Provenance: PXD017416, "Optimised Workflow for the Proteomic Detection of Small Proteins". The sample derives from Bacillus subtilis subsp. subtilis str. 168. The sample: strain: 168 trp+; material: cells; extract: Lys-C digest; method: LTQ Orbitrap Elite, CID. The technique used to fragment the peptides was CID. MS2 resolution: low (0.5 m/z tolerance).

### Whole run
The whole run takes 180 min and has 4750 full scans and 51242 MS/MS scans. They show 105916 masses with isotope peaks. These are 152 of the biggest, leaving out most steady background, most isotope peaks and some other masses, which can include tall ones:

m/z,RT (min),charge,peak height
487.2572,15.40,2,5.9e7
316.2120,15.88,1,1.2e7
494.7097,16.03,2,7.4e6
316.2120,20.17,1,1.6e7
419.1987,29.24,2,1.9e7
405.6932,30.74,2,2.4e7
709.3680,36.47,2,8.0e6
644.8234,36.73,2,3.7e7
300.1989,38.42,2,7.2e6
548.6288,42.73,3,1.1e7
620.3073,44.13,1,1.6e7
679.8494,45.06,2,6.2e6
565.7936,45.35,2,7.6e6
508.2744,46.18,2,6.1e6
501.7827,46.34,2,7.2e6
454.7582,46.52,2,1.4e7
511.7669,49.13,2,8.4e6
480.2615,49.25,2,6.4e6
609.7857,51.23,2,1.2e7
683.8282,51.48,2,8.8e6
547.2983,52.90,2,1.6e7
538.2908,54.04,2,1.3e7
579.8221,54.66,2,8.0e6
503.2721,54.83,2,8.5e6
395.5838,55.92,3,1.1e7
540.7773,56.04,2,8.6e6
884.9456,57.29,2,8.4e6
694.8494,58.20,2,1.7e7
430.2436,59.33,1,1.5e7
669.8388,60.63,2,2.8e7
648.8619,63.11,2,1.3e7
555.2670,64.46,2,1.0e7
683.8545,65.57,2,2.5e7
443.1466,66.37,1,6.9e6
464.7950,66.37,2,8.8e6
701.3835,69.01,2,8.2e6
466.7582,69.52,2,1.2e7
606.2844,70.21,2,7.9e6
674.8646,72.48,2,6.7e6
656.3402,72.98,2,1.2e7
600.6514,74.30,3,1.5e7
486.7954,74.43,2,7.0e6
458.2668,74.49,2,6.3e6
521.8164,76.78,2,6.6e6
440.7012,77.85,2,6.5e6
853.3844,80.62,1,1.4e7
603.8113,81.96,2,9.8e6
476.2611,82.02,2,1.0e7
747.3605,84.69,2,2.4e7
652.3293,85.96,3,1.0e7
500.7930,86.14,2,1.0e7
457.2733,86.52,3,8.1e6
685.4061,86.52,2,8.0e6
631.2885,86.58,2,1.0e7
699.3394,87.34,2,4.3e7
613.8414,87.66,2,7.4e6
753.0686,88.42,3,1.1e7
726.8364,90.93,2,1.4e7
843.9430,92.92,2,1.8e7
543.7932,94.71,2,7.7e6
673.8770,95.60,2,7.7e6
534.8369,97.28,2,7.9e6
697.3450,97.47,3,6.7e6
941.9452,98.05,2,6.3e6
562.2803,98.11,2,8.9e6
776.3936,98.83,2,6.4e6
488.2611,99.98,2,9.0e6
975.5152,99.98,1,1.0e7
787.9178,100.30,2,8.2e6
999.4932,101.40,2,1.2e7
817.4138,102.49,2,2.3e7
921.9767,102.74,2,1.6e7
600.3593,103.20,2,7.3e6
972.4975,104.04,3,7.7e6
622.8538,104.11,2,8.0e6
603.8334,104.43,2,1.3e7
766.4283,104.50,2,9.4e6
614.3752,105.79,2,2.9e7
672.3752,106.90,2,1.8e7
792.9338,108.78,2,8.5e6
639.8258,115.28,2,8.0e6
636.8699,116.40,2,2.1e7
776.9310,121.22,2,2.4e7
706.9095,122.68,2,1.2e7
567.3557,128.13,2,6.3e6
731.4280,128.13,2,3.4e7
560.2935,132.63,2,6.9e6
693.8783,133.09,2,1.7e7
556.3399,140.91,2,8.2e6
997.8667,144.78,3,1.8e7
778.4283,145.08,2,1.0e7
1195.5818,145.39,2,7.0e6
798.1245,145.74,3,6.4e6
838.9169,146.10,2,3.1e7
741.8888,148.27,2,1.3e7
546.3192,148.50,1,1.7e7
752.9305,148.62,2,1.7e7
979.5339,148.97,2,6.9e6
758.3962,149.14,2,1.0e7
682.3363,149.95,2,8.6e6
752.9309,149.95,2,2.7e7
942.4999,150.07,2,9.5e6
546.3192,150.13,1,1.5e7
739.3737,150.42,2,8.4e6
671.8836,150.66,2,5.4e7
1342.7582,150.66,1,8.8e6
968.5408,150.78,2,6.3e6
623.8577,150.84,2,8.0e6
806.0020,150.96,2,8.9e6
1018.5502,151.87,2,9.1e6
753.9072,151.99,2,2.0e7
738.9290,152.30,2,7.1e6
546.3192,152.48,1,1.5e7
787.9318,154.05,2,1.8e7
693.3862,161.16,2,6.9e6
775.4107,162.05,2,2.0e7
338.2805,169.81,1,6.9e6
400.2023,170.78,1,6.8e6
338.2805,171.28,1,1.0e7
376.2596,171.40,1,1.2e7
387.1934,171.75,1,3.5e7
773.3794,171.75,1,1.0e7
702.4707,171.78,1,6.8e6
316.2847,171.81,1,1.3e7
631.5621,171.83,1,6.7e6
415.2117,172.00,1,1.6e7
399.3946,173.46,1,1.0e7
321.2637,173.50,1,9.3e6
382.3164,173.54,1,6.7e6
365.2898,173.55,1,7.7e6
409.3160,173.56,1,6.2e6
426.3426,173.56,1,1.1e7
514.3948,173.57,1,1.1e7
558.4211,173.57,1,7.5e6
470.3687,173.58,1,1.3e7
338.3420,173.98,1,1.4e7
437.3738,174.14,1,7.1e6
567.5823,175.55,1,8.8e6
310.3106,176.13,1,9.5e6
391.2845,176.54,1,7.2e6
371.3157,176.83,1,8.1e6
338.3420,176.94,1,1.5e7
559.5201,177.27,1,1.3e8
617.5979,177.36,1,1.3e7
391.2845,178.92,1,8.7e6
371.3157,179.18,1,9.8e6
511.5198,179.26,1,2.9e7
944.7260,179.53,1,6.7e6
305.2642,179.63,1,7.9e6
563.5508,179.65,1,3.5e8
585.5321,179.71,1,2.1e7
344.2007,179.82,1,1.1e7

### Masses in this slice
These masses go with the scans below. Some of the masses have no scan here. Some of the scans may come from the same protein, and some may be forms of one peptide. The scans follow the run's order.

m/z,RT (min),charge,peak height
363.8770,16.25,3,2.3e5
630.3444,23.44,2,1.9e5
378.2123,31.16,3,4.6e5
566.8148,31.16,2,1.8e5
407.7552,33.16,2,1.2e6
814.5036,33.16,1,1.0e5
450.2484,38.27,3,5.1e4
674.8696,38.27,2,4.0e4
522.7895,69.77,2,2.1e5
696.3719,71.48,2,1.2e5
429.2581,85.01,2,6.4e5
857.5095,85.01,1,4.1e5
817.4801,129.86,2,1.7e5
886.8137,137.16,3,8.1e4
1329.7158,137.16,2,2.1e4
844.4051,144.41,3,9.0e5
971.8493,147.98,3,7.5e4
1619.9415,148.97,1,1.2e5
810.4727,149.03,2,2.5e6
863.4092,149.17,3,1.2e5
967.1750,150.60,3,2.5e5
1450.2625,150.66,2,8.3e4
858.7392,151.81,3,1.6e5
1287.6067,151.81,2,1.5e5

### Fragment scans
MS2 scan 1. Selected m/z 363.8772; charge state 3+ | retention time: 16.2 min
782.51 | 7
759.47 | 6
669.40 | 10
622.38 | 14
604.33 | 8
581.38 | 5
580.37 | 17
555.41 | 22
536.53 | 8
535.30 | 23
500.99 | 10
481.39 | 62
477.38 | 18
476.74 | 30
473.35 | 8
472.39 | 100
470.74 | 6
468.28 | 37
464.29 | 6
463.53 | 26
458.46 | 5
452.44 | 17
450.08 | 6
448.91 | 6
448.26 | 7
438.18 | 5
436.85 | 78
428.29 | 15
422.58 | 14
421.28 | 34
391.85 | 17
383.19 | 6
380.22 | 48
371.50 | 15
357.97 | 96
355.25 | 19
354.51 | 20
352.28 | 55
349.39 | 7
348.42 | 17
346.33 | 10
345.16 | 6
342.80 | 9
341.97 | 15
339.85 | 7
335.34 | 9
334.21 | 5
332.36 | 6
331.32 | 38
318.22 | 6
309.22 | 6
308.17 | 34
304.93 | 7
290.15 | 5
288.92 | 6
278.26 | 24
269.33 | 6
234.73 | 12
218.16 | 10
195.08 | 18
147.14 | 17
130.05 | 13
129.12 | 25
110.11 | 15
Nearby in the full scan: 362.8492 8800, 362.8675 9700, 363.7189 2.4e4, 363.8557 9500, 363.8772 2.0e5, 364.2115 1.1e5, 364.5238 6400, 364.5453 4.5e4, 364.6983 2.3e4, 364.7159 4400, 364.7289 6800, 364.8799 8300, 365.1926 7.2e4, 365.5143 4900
Sequences that fit:
1. HGILNSHLAK, 99%
Peak identities: 110.11 = imm. H, 129.12 = y1-18, 147.14 = y1, 195.08 = b2, 218.16 = y2, 234.73 = y4(2+), 278.26 = y5(2+), 308.17 = b3, 331.32 = y3, 335.34 = y6(2+), 357.97 = precursor-18(3+), 380.22 = b7(2+), 391.85 = y7(2+), 421.28 = b4, 436.85 = b8(2+), 448.26 = y8(2+), 468.28 = y4, 472.39 = b9(2+), 476.74 = y9(2+), 535.30 = b5, 555.41 = y5, 604.33 = b6-18, 622.38 = b6, 669.40 = y6, 759.47 = b7, 782.51 = y7

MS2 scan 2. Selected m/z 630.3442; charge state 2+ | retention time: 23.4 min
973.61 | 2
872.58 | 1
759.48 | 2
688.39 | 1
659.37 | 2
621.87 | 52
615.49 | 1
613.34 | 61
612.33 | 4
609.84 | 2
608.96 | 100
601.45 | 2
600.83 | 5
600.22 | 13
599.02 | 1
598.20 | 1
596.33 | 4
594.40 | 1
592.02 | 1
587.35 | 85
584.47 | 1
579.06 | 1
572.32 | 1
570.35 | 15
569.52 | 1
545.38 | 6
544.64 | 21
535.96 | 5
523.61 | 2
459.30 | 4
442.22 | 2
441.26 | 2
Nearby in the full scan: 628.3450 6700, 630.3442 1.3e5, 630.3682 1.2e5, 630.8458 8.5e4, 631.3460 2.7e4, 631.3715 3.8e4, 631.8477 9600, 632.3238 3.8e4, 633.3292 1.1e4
Sequences that fit: no confident match

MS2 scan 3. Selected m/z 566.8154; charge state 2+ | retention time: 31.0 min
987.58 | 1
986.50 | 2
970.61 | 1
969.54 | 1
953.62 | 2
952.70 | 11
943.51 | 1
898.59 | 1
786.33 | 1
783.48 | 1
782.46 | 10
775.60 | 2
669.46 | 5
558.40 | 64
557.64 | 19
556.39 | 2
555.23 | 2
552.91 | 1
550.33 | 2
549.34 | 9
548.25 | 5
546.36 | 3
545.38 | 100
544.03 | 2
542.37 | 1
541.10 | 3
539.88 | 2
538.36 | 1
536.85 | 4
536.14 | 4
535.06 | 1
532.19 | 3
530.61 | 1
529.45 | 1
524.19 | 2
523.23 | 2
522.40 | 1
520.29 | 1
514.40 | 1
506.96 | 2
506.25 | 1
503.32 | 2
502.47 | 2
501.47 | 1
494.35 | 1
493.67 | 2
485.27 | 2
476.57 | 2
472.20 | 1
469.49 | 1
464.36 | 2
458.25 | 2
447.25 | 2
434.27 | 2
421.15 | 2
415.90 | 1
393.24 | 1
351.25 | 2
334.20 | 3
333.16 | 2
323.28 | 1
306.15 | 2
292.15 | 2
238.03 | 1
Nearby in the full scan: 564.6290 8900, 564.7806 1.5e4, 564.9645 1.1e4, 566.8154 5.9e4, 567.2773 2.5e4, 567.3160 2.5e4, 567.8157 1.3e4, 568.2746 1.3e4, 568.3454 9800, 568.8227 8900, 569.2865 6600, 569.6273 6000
Relative to scan 1, the neutral mass is about 43.01 Da heavier. Shared peaks include scan 1's y6 and y7. Moved by the same mass: that scan's b4 to 464.36.
Sequences that fit:
1. (+43.01)-HGILNSHLAK, 85%
Peak identities: 334.20 = b3-17, 464.36 = b4, 557.64 = precursor-18(2+), 669.46 = y6, 782.46 = y7, 783.48 = y7+i, 952.70 = y9, 953.62 = y9+i

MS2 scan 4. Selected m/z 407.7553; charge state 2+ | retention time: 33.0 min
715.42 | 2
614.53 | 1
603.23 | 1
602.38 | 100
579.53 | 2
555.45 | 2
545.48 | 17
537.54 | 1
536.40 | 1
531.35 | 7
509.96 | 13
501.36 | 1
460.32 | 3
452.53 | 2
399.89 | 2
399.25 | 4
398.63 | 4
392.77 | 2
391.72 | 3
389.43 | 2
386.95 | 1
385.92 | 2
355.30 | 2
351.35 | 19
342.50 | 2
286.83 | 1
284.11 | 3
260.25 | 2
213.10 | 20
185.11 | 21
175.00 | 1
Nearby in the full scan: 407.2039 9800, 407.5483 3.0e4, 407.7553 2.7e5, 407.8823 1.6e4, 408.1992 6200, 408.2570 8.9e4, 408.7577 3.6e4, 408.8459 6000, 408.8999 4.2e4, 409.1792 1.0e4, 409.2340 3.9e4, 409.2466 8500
Sequences that fit:
1. VIAAAEIK, 99%
Peak identities: 185.11 = a2, 213.10 = b2, 260.25 = y2, 284.11 = b3, 355.30 = b4, 460.32 = y4, 531.35 = y5, 555.45 = b6, 602.38 = y6, 603.23 = y6+i, 715.42 = y7

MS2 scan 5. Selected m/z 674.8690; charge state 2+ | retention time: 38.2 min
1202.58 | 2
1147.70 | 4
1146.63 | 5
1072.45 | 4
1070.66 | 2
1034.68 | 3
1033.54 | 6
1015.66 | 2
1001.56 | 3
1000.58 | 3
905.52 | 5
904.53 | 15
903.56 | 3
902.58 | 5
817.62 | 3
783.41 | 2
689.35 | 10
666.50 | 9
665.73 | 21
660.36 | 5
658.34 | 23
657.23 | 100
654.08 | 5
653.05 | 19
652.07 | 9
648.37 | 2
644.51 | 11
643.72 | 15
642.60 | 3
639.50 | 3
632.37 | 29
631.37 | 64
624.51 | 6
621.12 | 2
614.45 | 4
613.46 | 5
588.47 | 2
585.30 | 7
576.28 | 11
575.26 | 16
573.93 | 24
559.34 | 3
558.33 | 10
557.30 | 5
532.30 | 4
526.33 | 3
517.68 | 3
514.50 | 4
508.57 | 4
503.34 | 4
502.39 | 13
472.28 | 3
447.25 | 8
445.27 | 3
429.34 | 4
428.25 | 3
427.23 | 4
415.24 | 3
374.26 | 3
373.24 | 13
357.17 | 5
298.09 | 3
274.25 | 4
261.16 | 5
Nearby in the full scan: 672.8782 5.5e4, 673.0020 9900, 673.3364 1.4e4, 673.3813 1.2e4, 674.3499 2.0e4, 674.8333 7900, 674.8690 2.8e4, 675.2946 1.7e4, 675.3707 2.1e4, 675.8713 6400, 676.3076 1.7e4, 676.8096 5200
Sequences that fit:
1. TTLESKIESVNK, 99%
Peak identities: 261.16 = y2, 298.09 = b3-18, 427.23 = b4-18, 445.27 = b4, 447.25 = y4, 532.30 = b5, 558.33 = y5-18, 573.93 = y10(2+), 576.28 = y5, 660.36 = b6, 665.73 = precursor-18(2+), 689.35 = y6, 817.62 = y7, 902.58 = b8, 903.56 = b8+i, 904.53 = y8, 905.52 = y8+i, 1033.54 = y9, 1034.68 = y9+i, 1070.66 = b10-18, 1146.63 = y10, 1147.70 = y10+i, 1202.58 = b11

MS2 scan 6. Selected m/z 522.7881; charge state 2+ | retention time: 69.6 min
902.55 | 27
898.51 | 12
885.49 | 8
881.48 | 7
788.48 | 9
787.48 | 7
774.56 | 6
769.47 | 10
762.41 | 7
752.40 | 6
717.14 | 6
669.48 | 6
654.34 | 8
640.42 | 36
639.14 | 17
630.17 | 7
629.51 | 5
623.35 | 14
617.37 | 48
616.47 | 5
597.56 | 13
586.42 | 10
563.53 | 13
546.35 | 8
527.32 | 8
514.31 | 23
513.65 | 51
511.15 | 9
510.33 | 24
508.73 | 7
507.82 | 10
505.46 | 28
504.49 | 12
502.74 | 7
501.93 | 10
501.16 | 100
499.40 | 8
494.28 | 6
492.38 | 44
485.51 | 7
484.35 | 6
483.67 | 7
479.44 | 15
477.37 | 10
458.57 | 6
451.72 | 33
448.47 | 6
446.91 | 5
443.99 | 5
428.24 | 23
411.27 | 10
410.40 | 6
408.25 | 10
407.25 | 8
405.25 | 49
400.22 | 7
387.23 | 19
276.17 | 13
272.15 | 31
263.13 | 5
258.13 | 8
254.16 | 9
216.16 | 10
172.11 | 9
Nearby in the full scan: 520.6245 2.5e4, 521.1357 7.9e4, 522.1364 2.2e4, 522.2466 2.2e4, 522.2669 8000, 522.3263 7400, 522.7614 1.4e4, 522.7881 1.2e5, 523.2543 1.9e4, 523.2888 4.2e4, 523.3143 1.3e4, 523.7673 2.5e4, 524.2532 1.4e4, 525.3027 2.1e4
Sequences that fit: unassigned

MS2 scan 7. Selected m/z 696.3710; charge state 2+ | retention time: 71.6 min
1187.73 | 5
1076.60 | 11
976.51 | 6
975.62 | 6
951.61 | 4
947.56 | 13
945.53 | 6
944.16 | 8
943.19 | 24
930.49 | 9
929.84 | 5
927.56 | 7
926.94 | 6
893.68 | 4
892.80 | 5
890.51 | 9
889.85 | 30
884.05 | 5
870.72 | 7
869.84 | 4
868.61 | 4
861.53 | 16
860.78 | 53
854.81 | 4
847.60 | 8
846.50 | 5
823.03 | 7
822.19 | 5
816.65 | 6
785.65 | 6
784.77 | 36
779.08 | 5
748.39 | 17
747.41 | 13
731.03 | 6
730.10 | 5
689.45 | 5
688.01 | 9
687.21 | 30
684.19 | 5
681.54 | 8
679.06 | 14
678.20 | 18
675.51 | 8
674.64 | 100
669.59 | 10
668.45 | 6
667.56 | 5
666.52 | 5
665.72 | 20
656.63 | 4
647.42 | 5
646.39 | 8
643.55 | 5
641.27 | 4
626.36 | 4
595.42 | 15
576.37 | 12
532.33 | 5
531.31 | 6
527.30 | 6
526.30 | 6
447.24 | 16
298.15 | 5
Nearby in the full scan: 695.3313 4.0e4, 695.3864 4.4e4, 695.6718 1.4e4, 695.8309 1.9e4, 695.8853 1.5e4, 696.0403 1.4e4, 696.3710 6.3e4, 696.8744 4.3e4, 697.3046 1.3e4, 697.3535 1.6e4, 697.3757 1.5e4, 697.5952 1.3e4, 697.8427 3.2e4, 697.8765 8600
Against scan 5, this peptide measures about 43.00 Da heavier. Shared peaks include scan 5's b5, y4, y5 and y6. Moved by the same mass, divided by the ion's charge: scan 5's b8 to 945.53, y8 to 947.56, y9 to 1076.60, y10(2+) to 595.42.
Sequences that fit:
1. TTLESK(+43.01)IESVNK, 90%
Peak identities: 298.15 = b3-18, 447.24 = y4, 532.33 = b5, 576.37 = y5, 595.42 = y10(2+), 687.21 = precursor-18(2+), 689.45 = y6, 927.56 = b8-18, 930.49 = y8-17, 945.53 = b8, 947.56 = y8, 1076.60 = y9

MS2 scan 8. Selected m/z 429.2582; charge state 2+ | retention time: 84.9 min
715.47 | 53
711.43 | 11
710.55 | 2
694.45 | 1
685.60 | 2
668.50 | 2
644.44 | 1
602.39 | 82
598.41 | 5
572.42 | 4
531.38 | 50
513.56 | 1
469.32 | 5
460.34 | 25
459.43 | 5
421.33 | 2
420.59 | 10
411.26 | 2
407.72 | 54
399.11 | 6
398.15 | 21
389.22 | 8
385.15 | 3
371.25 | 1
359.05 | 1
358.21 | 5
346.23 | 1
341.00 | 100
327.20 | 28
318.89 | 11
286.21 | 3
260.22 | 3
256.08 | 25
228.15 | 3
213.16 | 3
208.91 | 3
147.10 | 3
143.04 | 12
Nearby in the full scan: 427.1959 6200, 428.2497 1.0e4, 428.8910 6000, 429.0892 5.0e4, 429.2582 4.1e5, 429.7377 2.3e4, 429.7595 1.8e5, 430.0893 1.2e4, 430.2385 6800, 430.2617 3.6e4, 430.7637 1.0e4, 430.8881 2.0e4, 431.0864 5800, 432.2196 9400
Against scan 4, the neutral mass is about 43.01 Da heavier. The peaks in common include scan 4's y2, y4, y5, y6 and y7. Moved by the same mass: that scan's b2 to 256.08, b3 to 327.20, b4 to 398.15, b6 to 598.41.
Sequences that fit:
1. (+43.01)-VIAAAEIK, 85%
Peak identities: 143.04 = b1, 147.10 = y1, 228.15 = a2, 256.08 = b2, 260.22 = y2, 327.20 = b3, 358.21 = y7(2+), 389.22 = y3, 398.15 = b4, 399.11 = b4+i, 420.59 = precursor-18(2+), 460.34 = y4, 469.32 = b5, 531.38 = y5, 598.41 = b6, 602.39 = y6, 711.43 = b7, 715.47 = y7

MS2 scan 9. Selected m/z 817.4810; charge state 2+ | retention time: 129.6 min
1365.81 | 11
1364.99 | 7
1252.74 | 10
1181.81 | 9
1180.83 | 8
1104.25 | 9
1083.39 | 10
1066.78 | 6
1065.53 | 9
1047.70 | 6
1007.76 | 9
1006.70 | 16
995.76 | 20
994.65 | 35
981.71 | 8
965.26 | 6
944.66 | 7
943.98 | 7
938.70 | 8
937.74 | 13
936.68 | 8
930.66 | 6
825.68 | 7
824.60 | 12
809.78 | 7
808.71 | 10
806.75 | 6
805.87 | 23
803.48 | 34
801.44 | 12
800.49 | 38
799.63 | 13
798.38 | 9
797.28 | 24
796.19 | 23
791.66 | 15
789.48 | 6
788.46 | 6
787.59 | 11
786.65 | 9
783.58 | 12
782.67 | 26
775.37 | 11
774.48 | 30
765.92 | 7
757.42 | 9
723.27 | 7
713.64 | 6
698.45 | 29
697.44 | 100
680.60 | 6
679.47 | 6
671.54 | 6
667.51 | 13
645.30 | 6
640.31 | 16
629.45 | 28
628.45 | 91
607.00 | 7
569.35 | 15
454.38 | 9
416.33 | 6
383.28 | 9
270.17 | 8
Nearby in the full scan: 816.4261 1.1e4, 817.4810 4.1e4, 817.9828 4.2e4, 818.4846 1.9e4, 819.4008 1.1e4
Sequences that fit:
1. (+57.02)-IVIADAGLPVPDGVLK, 75%
Peak identities: 270.17 = b2, 383.28 = b3, 416.33 = y4, 454.38 = b4, 569.35 = b5, 628.45 = y6, 629.45 = y6+i, 640.31 = b6, 679.47 = b7-18, 697.44 = b7, 698.45 = b7+i, 808.71 = precursor-18(2+), 824.60 = y8, 825.68 = y8+i, 937.74 = y9, 938.70 = y9+i, 994.65 = y10, 995.76 = y10+i, 1006.70 = b10, 1007.76 = b10+i, 1047.70 = y11-18, 1180.83 = y12

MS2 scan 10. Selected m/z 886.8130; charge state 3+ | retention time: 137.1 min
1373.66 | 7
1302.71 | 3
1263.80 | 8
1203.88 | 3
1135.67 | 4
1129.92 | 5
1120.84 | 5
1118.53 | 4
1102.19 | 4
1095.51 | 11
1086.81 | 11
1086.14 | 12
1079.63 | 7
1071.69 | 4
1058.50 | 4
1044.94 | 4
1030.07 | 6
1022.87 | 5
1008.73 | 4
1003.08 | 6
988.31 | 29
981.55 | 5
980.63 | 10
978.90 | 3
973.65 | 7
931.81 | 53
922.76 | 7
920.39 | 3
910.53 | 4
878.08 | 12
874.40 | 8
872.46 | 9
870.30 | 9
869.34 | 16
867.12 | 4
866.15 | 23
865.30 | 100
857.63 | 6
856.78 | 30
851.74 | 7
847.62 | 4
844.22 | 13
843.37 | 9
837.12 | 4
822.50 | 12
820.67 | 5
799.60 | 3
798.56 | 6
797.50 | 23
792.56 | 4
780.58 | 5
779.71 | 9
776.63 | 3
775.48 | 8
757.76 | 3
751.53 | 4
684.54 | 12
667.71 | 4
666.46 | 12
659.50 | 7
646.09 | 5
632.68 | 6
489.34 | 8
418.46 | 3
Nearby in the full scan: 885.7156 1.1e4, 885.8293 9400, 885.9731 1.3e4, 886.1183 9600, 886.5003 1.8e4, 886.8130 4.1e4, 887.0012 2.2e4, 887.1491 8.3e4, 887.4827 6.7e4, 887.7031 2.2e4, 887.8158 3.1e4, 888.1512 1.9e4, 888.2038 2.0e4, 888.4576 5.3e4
Sequences that fit:
1. AIADVTIIPIGTETPSVSAYVADVQK, 90%
Peak identities: 489.34 = y4, 659.50 = y6, 666.46 = b7-18, 684.54 = b7, 797.50 = b8, 798.56 = b8+i, 822.50 = y7, 931.81 = y18(2+), 980.63 = y9, 981.55 = y9+i, 988.31 = y19(2+), 1079.63 = y10, 1095.51 = y21(2+), 1263.80 = y12

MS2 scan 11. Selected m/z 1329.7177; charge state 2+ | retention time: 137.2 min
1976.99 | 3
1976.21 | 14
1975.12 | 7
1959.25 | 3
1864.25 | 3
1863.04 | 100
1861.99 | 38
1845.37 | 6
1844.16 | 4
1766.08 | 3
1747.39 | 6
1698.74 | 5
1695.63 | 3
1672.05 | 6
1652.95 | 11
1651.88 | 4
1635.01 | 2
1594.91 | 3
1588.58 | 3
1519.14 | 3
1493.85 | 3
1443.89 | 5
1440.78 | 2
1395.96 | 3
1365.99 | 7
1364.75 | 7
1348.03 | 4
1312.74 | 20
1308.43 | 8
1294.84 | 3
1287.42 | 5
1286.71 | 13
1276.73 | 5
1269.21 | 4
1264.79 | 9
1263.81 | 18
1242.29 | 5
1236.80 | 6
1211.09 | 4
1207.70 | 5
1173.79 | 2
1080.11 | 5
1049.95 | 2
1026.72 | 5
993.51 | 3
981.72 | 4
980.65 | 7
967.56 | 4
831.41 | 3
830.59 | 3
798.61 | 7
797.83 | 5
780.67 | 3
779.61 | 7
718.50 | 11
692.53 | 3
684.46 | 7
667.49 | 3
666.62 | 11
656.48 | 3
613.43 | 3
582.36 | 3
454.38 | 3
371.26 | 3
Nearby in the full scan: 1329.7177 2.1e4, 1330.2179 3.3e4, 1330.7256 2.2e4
The same neutral mass as scan 10, at another charge and at about the same time. Recurring here: scan 10's b7, y9 and y12.
Sequences that fit:
1. AIADVTIIPIGTETPSVSAYVADVQK, 90%
Peak identities: 371.26 = b4, 656.48 = a7, 666.62 = b7-18, 667.49 = b7-18+i, 684.46 = b7, 779.61 = b8-18, 780.67 = b8-18+i, 980.65 = y9, 981.72 = y9+i, 1263.81 = y12, 1264.79 = y12+i, 1276.73 = b13-18, 1294.84 = b13, 1364.75 = y13, 1395.96 = b14, 1493.85 = y14, 1594.91 = y15, 1651.88 = y16, 1766.08 = b18, 1861.99 = y18, 1975.12 = y19

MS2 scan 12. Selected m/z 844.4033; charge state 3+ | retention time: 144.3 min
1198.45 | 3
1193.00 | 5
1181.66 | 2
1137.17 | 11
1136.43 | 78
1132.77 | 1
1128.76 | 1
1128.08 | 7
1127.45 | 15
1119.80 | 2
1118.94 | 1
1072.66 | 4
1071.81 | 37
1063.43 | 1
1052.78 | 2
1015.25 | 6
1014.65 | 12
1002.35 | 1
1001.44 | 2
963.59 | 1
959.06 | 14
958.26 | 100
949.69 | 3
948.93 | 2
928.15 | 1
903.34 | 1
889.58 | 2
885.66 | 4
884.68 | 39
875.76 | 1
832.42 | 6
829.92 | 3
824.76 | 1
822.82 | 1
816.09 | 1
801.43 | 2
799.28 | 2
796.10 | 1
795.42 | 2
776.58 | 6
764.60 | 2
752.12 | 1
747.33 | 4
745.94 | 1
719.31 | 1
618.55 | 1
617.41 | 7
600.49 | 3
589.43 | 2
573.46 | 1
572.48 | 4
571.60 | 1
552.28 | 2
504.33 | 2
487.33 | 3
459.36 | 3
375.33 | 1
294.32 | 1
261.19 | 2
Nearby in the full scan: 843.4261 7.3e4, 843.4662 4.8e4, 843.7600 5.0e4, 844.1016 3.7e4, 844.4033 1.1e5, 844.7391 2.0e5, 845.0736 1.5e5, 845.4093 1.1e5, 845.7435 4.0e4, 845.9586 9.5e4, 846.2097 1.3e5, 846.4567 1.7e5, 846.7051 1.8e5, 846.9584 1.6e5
Sequences that fit:
1. FLENLFSEQEIEYLSHEEFK, 99%
Peak identities: 487.33 = b4-17, 617.41 = b5, 618.55 = b5+i, 747.33 = b6-17, 764.60 = b6, 884.68 = y14(2+), 948.93 = y15-18(2+), 958.26 = y15(2+), 1014.65 = y16(2+), 1071.81 = y17(2+), 1127.45 = y18-18(2+) or y18-17(2+), 1136.43 = y18(2+)

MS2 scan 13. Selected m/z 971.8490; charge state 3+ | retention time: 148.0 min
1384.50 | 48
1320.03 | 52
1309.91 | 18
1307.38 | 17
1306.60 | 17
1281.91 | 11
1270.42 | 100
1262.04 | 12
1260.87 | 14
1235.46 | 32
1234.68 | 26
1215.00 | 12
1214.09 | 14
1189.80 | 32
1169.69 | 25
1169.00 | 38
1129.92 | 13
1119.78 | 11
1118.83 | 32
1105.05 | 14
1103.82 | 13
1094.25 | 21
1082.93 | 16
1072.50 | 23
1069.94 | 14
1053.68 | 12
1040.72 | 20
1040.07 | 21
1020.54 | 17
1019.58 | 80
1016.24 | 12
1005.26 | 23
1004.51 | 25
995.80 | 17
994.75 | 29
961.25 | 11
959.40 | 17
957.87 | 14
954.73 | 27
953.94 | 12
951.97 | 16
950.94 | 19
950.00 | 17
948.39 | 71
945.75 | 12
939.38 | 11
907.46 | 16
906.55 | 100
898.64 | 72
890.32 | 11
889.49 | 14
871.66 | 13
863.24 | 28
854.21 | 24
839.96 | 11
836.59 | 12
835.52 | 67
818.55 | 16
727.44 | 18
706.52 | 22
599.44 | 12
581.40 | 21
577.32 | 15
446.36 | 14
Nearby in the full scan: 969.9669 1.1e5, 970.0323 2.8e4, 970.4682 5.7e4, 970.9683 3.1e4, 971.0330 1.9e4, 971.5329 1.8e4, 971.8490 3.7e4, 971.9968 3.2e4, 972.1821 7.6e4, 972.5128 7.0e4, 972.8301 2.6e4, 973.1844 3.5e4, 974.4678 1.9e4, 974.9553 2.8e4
Sequences that fit:
1. (+57.02)-IDLSLKPGLPAFQDTAAVLAEEMAVEK, 50%
Peak identities: 446.36 = y4, 577.32 = y5, 599.44 = b5, 706.52 = y6, 818.55 = y7-17 or b15-18(2+), 835.52 = y7, 836.59 = y7+i, 854.21 = b16-18(2+), 863.24 = b16(2+), 898.64 = b17(2+), 906.55 = y8, 907.46 = y8+i, 948.39 = b18(2+), 994.75 = b9, 995.80 = b9+i, 1019.58 = y9, 1020.54 = y9+i, 1094.25 = y21(2+), 1105.05 = b21(2+), 1118.83 = y10, 1119.78 = y10+i, 1169.00 = b22(2+), 1189.80 = y11, 1234.68 = b23(2+), 1260.87 = y12, 1262.04 = y12+i, 1270.42 = b24(2+), 1281.91 = a12, 1309.91 = b12, 1320.03 = b25(2+), 1384.50 = b26(2+)

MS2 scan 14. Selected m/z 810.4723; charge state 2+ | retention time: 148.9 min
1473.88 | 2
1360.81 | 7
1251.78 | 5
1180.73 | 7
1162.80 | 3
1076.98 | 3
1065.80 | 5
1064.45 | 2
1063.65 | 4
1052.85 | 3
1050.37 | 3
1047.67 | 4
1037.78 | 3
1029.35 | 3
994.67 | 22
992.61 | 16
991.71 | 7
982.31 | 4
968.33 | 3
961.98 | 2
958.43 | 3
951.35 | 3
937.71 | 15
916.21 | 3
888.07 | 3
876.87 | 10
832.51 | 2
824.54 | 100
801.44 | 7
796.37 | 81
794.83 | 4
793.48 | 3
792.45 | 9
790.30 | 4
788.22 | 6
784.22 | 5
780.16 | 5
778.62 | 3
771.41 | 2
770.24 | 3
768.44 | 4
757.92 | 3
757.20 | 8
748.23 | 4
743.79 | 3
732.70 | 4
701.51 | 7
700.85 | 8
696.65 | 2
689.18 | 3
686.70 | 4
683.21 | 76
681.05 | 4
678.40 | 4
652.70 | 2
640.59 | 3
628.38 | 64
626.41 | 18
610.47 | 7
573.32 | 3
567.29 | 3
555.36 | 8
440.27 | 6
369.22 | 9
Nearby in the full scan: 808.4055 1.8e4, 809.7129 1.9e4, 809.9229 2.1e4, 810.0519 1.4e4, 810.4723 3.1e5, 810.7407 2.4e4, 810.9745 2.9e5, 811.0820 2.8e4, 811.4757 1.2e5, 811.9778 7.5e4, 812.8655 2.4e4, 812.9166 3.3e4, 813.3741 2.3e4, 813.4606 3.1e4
Sequences that fit:
1. (+43.01)-IVIADAGLPVPDGVLK, 90%
Peak identities: 369.22 = b3, 440.27 = b4, 555.36 = b5, 610.47 = y6-18, 626.41 = b6, 628.38 = y6, 683.21 = y14(2+), 796.37 = b8, 824.54 = y8, 937.71 = y9, 992.61 = b10, 994.67 = y10, 1047.67 = y11-18, 1065.80 = y11, 1180.73 = y12, 1251.78 = y13, 1360.81 = b14, 1473.88 = b15

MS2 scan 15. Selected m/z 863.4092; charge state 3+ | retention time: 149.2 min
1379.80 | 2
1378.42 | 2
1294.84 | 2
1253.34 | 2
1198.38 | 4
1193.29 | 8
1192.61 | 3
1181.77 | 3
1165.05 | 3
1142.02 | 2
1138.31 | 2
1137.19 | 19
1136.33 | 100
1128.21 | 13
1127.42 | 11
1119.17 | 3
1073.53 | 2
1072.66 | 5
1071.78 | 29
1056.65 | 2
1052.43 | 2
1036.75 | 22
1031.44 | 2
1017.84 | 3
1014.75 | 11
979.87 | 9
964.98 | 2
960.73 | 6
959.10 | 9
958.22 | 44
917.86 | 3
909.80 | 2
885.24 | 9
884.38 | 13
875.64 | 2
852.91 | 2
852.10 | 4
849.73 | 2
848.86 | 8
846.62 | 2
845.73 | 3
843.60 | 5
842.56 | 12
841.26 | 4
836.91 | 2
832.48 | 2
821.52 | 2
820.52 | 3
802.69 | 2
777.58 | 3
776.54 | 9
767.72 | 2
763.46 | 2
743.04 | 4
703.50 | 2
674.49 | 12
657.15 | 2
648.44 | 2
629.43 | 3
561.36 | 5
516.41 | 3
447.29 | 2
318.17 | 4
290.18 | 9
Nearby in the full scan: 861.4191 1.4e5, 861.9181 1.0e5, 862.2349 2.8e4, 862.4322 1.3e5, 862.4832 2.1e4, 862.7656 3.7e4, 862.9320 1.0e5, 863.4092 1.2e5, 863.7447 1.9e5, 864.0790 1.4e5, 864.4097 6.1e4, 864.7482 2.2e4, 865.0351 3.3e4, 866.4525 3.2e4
Against scan 12, the neutral mass is about 57.02 Da heavier. Recurring here: scan 12's y14(2+), y15(2+), y16(2+), y17(2+) and y18(2+). Shifted by that mass: scan 12's b5 to 674.49.
Sequences that fit:
1. (+57.02)-FLENLFSEQEIEYLSHEEFK, 85%
Peak identities: 290.18 = a2, 318.17 = b2, 447.29 = b3, 561.36 = b4, 674.49 = b5, 776.54 = y6 or y12(2+), 884.38 = y14(2+), 958.22 = y15(2+), 1014.75 = y16(2+), 1052.43 = y8, 1071.78 = y17(2+), 1127.42 = y18-18(2+) or y18-17(2+), 1136.33 = y18(2+), 1181.77 = y9, 1192.61 = y19(2+)

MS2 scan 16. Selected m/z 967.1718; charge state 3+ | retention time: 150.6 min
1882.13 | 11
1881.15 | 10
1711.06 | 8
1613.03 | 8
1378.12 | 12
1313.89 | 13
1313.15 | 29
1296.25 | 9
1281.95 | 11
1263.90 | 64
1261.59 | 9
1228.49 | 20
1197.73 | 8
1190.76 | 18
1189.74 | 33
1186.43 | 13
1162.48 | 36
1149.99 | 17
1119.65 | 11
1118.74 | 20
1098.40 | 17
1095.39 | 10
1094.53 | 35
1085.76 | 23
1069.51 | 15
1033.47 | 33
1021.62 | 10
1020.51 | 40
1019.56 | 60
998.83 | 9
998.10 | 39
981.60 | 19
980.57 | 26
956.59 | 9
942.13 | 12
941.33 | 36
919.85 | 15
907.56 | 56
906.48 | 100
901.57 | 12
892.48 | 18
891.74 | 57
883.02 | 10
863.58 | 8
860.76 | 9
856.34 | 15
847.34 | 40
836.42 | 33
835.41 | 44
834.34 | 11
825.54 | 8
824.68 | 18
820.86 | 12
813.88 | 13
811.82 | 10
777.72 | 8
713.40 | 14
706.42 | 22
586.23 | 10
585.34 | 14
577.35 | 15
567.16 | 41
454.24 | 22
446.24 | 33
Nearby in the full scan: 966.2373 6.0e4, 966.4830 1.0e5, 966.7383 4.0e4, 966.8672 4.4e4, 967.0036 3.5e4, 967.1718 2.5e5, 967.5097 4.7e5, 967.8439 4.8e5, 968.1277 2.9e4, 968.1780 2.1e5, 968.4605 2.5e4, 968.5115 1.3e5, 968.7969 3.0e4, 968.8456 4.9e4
Sequences that fit:
1. (+43.01)-IDLSLKPGLPAFQDTAAVLAEEMAVEK, 80%
Peak identities: 446.24 = y4, 454.24 = b4-18, 577.35 = y5, 585.34 = b5, 706.42 = y6, 713.40 = b6, 820.86 = b15(2+), 835.41 = y7, 856.34 = b16(2+), 891.74 = b17(2+), 906.48 = y8, 907.56 = y8+i, 941.33 = b18(2+), 980.57 = b9, 981.60 = b9+i, 1019.56 = y9, 1020.51 = y9+i, 1033.47 = b20(2+), 1094.53 = y21(2+), 1118.74 = y10, 1119.65 = y10+i, 1162.48 = b22(2+), 1189.74 = y11, 1190.76 = y11+i, 1313.15 = b25(2+), 1711.06 = b16, 1881.15 = b18, 1882.13 = b18+i

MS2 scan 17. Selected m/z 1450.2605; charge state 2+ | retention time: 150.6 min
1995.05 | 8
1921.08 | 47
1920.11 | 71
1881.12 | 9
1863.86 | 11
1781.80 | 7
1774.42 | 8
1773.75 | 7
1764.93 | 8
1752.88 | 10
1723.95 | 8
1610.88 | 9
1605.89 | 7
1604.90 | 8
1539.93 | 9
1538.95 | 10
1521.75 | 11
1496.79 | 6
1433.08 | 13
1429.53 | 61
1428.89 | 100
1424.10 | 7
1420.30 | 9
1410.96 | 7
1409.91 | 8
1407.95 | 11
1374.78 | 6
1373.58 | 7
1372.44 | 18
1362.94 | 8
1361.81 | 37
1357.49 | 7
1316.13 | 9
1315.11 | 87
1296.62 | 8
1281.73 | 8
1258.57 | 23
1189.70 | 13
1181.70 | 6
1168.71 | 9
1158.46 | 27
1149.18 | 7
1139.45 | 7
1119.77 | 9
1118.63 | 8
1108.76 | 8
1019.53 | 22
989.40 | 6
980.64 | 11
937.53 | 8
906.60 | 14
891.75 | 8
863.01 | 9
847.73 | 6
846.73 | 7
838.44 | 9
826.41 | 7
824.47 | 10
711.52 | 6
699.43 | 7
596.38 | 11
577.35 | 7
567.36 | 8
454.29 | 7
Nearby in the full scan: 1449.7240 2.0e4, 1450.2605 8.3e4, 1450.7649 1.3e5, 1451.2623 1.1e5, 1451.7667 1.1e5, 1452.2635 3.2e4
Sequences that fit:
1. (+43.01)-IDLSLKPGLPAFQDTAAVLAEEMAVEK, 80%
Peak identities: 454.29 = b4-18, 567.36 = b5-18, 577.35 = y5, 891.75 = b17(2+), 906.60 = y8, 980.64 = b9, 1019.53 = y9, 1118.63 = y10, 1149.18 = y22-18(2+), 1158.46 = y22(2+), 1189.70 = y11, 1258.57 = y24(2+), 1315.11 = y25(2+), 1361.81 = y13, 1362.94 = y13+i, 1372.44 = y26(2+), 1538.95 = b14, 1539.93 = b14+i, 1604.90 = y15, 1605.89 = y15+i, 1764.93 = b17-17, 1881.12 = b18, 1920.11 = y18, 1921.08 = y18+i

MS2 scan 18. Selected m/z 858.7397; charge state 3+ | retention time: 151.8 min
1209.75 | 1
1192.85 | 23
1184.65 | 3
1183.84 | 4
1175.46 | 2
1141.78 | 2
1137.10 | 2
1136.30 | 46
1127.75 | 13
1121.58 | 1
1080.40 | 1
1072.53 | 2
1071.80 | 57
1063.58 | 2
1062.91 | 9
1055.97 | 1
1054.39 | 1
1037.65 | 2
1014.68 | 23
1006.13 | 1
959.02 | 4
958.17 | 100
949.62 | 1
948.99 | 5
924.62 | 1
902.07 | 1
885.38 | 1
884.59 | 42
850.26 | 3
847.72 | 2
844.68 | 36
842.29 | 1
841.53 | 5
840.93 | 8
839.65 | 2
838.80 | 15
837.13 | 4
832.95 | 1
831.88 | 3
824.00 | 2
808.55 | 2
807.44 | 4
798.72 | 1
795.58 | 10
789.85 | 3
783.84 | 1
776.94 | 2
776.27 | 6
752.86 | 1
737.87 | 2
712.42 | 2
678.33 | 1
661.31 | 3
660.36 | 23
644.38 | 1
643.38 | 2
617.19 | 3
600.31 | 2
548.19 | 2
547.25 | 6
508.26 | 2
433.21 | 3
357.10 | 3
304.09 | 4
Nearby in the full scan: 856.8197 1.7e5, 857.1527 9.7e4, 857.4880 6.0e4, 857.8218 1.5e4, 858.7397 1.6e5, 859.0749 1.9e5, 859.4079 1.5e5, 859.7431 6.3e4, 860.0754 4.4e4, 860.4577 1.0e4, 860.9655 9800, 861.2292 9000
Sequences that fit:
1. (+43.01)-FLENLFSEQEIEYLSHEEFK, 40%
Peak identities: 304.09 = b2, 433.21 = b3, 547.25 = b4, 548.19 = b4+i, 643.38 = b5-17, 644.38 = b5-17+i, 660.36 = b5, 661.31 = b5+i, 795.58 = y19(3+), 807.44 = b6, 808.55 = b6+i, 831.88 = y13-18(2+), 840.93 = y13(2+), 884.59 = y14(2+), 948.99 = y15-18(2+), 958.17 = y15(2+), 1014.68 = y16(2+), 1062.91 = y17-17(2+) or y17-18(2+), 1071.80 = y17(2+), 1127.75 = y18-17(2+), 1136.30 = y18(2+), 1192.85 = y19(2+)

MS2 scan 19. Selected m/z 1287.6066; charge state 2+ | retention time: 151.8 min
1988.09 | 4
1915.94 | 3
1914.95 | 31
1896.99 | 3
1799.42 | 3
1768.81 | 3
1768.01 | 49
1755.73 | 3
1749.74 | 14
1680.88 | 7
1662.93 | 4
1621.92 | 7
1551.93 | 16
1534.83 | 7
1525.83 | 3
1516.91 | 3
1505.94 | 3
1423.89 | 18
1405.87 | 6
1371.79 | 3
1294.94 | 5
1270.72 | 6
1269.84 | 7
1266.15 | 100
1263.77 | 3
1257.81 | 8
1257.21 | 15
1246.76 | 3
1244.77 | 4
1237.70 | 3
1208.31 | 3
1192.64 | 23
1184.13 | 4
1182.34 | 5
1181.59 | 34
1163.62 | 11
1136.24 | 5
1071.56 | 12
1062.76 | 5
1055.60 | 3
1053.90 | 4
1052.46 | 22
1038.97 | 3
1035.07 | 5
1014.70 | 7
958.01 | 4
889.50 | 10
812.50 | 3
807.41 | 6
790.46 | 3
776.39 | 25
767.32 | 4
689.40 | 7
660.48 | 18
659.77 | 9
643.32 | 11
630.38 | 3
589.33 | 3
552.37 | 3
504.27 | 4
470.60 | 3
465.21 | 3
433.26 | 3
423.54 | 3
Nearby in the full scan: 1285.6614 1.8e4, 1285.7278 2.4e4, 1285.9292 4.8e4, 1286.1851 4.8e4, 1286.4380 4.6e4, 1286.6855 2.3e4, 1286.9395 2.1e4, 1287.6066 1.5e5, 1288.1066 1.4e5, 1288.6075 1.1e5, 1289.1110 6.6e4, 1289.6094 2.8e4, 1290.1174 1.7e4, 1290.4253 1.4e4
Relative to scan 15, the neutral mass is about 14.01 Da lighter. The peaks in common include scan 15's y8, y9, y15(2+), y16(2+), y17(2+), y18(2+) and y19(2+). Moved by the same mass: scan 15's b3 to 433.26, b5 to 660.48.
Sequences that fit:
1. (+43.01)-FLENLFSEQEIEYLSHEEFK, 75%
Peak identities: 433.26 = b3, 552.37 = y4, 643.32 = b5-17, 660.48 = b5, 689.40 = y5, 776.39 = y6, 790.46 = b6-17, 807.41 = b6, 889.50 = y7, 958.01 = y15(2+), 1014.70 = y16(2+), 1052.46 = y8, 1071.56 = y17(2+), 1136.24 = y18(2+), 1163.62 = y9-18, 1181.59 = y9, 1192.64 = y19(2+), 1405.87 = y11-18, 1423.89 = y11, 1534.83 = y12-17, 1551.93 = y12, 1662.93 = y13-18, 1680.88 = y13, 1768.01 = y14, 1768.81 = y14+i, 1896.99 = y15-18, 1914.95 = y15, 1915.94 = y15+i

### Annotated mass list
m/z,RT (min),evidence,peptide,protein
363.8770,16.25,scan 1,HGILNSHLAK,D-ribose pyranase (A0AAP1H5W0)
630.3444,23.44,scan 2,unknown,-
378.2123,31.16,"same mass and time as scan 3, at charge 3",(+43.01)-HGILNSHLAK,D-ribose pyranase (A0AAP1H5W0)
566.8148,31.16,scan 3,(+43.01)-HGILNSHLAK,D-ribose pyranase (A0AAP1H5W0)
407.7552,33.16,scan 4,VIAAAEIK,D-ribose pyranase (A0AAP1H5W0)
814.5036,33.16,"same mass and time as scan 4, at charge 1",VIAAAEIK,D-ribose pyranase (A0AAP1H5W0)
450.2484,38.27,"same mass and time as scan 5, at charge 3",TTLESKIESVNK,yqgV
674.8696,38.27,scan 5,TTLESKIESVNK,yqgV
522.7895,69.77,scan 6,unknown,-
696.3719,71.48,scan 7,TTLESK(+43.01)IESVNK,yqgV
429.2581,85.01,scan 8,(+43.01)-VIAAAEIK,D-ribose pyranase (A0AAP1H5W0)
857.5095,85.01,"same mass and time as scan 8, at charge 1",(+43.01)-VIAAAEIK,D-ribose pyranase (A0AAP1H5W0)
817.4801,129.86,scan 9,(+57.02)-IVIADAGLPVPDGVLK (uncertain),"D-ribose pyranase (A0AAP1H5W0), if the peptide is right"
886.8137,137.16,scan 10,AIADVTIIPIGTETPSVSAYVADVQK,yqgV
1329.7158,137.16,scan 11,AIADVTIIPIGTETPSVSAYVADVQK,yqgV
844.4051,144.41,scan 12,FLENLFSEQEIEYLSHEEFK,D-ribose pyranase (A0AAP1H5W0)
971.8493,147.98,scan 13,(+57.02)-IDLSLKPGLPAFQDTAAVLAEEMAVEK (uncertain),"D-ribose pyranase (A0AAP1H5W0), if the peptide is right"
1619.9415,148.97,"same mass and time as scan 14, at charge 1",(+43.01)-IVIADAGLPVPDGVLK,D-ribose pyranase (A0AAP1H5W0)
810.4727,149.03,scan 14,(+43.01)-IVIADAGLPVPDGVLK,D-ribose pyranase (A0AAP1H5W0)
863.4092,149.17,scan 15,(+57.02)-FLENLFSEQEIEYLSHEEFK,D-ribose pyranase (A0AAP1H5W0)
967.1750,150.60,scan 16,(+43.01)-IDLSLKPGLPAFQDTAAVLAEEMAVEK (uncertain),"D-ribose pyranase (A0AAP1H5W0), if the peptide is right"
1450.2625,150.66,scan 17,(+43.01)-IDLSLKPGLPAFQDTAAVLAEEMAVEK (uncertain),"D-ribose pyranase (A0AAP1H5W0), if the peptide is right"
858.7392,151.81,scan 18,(+43.01)-FLENLFSEQEIEYLSHEEFK (only a guess),"D-ribose pyranase (A0AAP1H5W0), if the peptide is right"
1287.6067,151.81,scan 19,(+43.01)-FLENLFSEQEIEYLSHEEFK (uncertain),"D-ribose pyranase (A0AAP1H5W0), if the peptide is right"

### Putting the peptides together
- Scans 1, 3, 4, 8, 12, 14 and 15: 4 peptides of D-ribose pyranase (B4122_4805, A0AAP1H5W0). These scans cover residues 4-13, 24-39, 67-74 and 83-102 of its 348 residues. Scans 9, 13, 16, 17, 18 and 19 may belong here too.
- Scans 5, 7, 10 and 11: 2 peptides of UPF0045 protein YqgV (yqgV, P54499). These scans cover residues 2-27 and 89-100 of its 104 residues.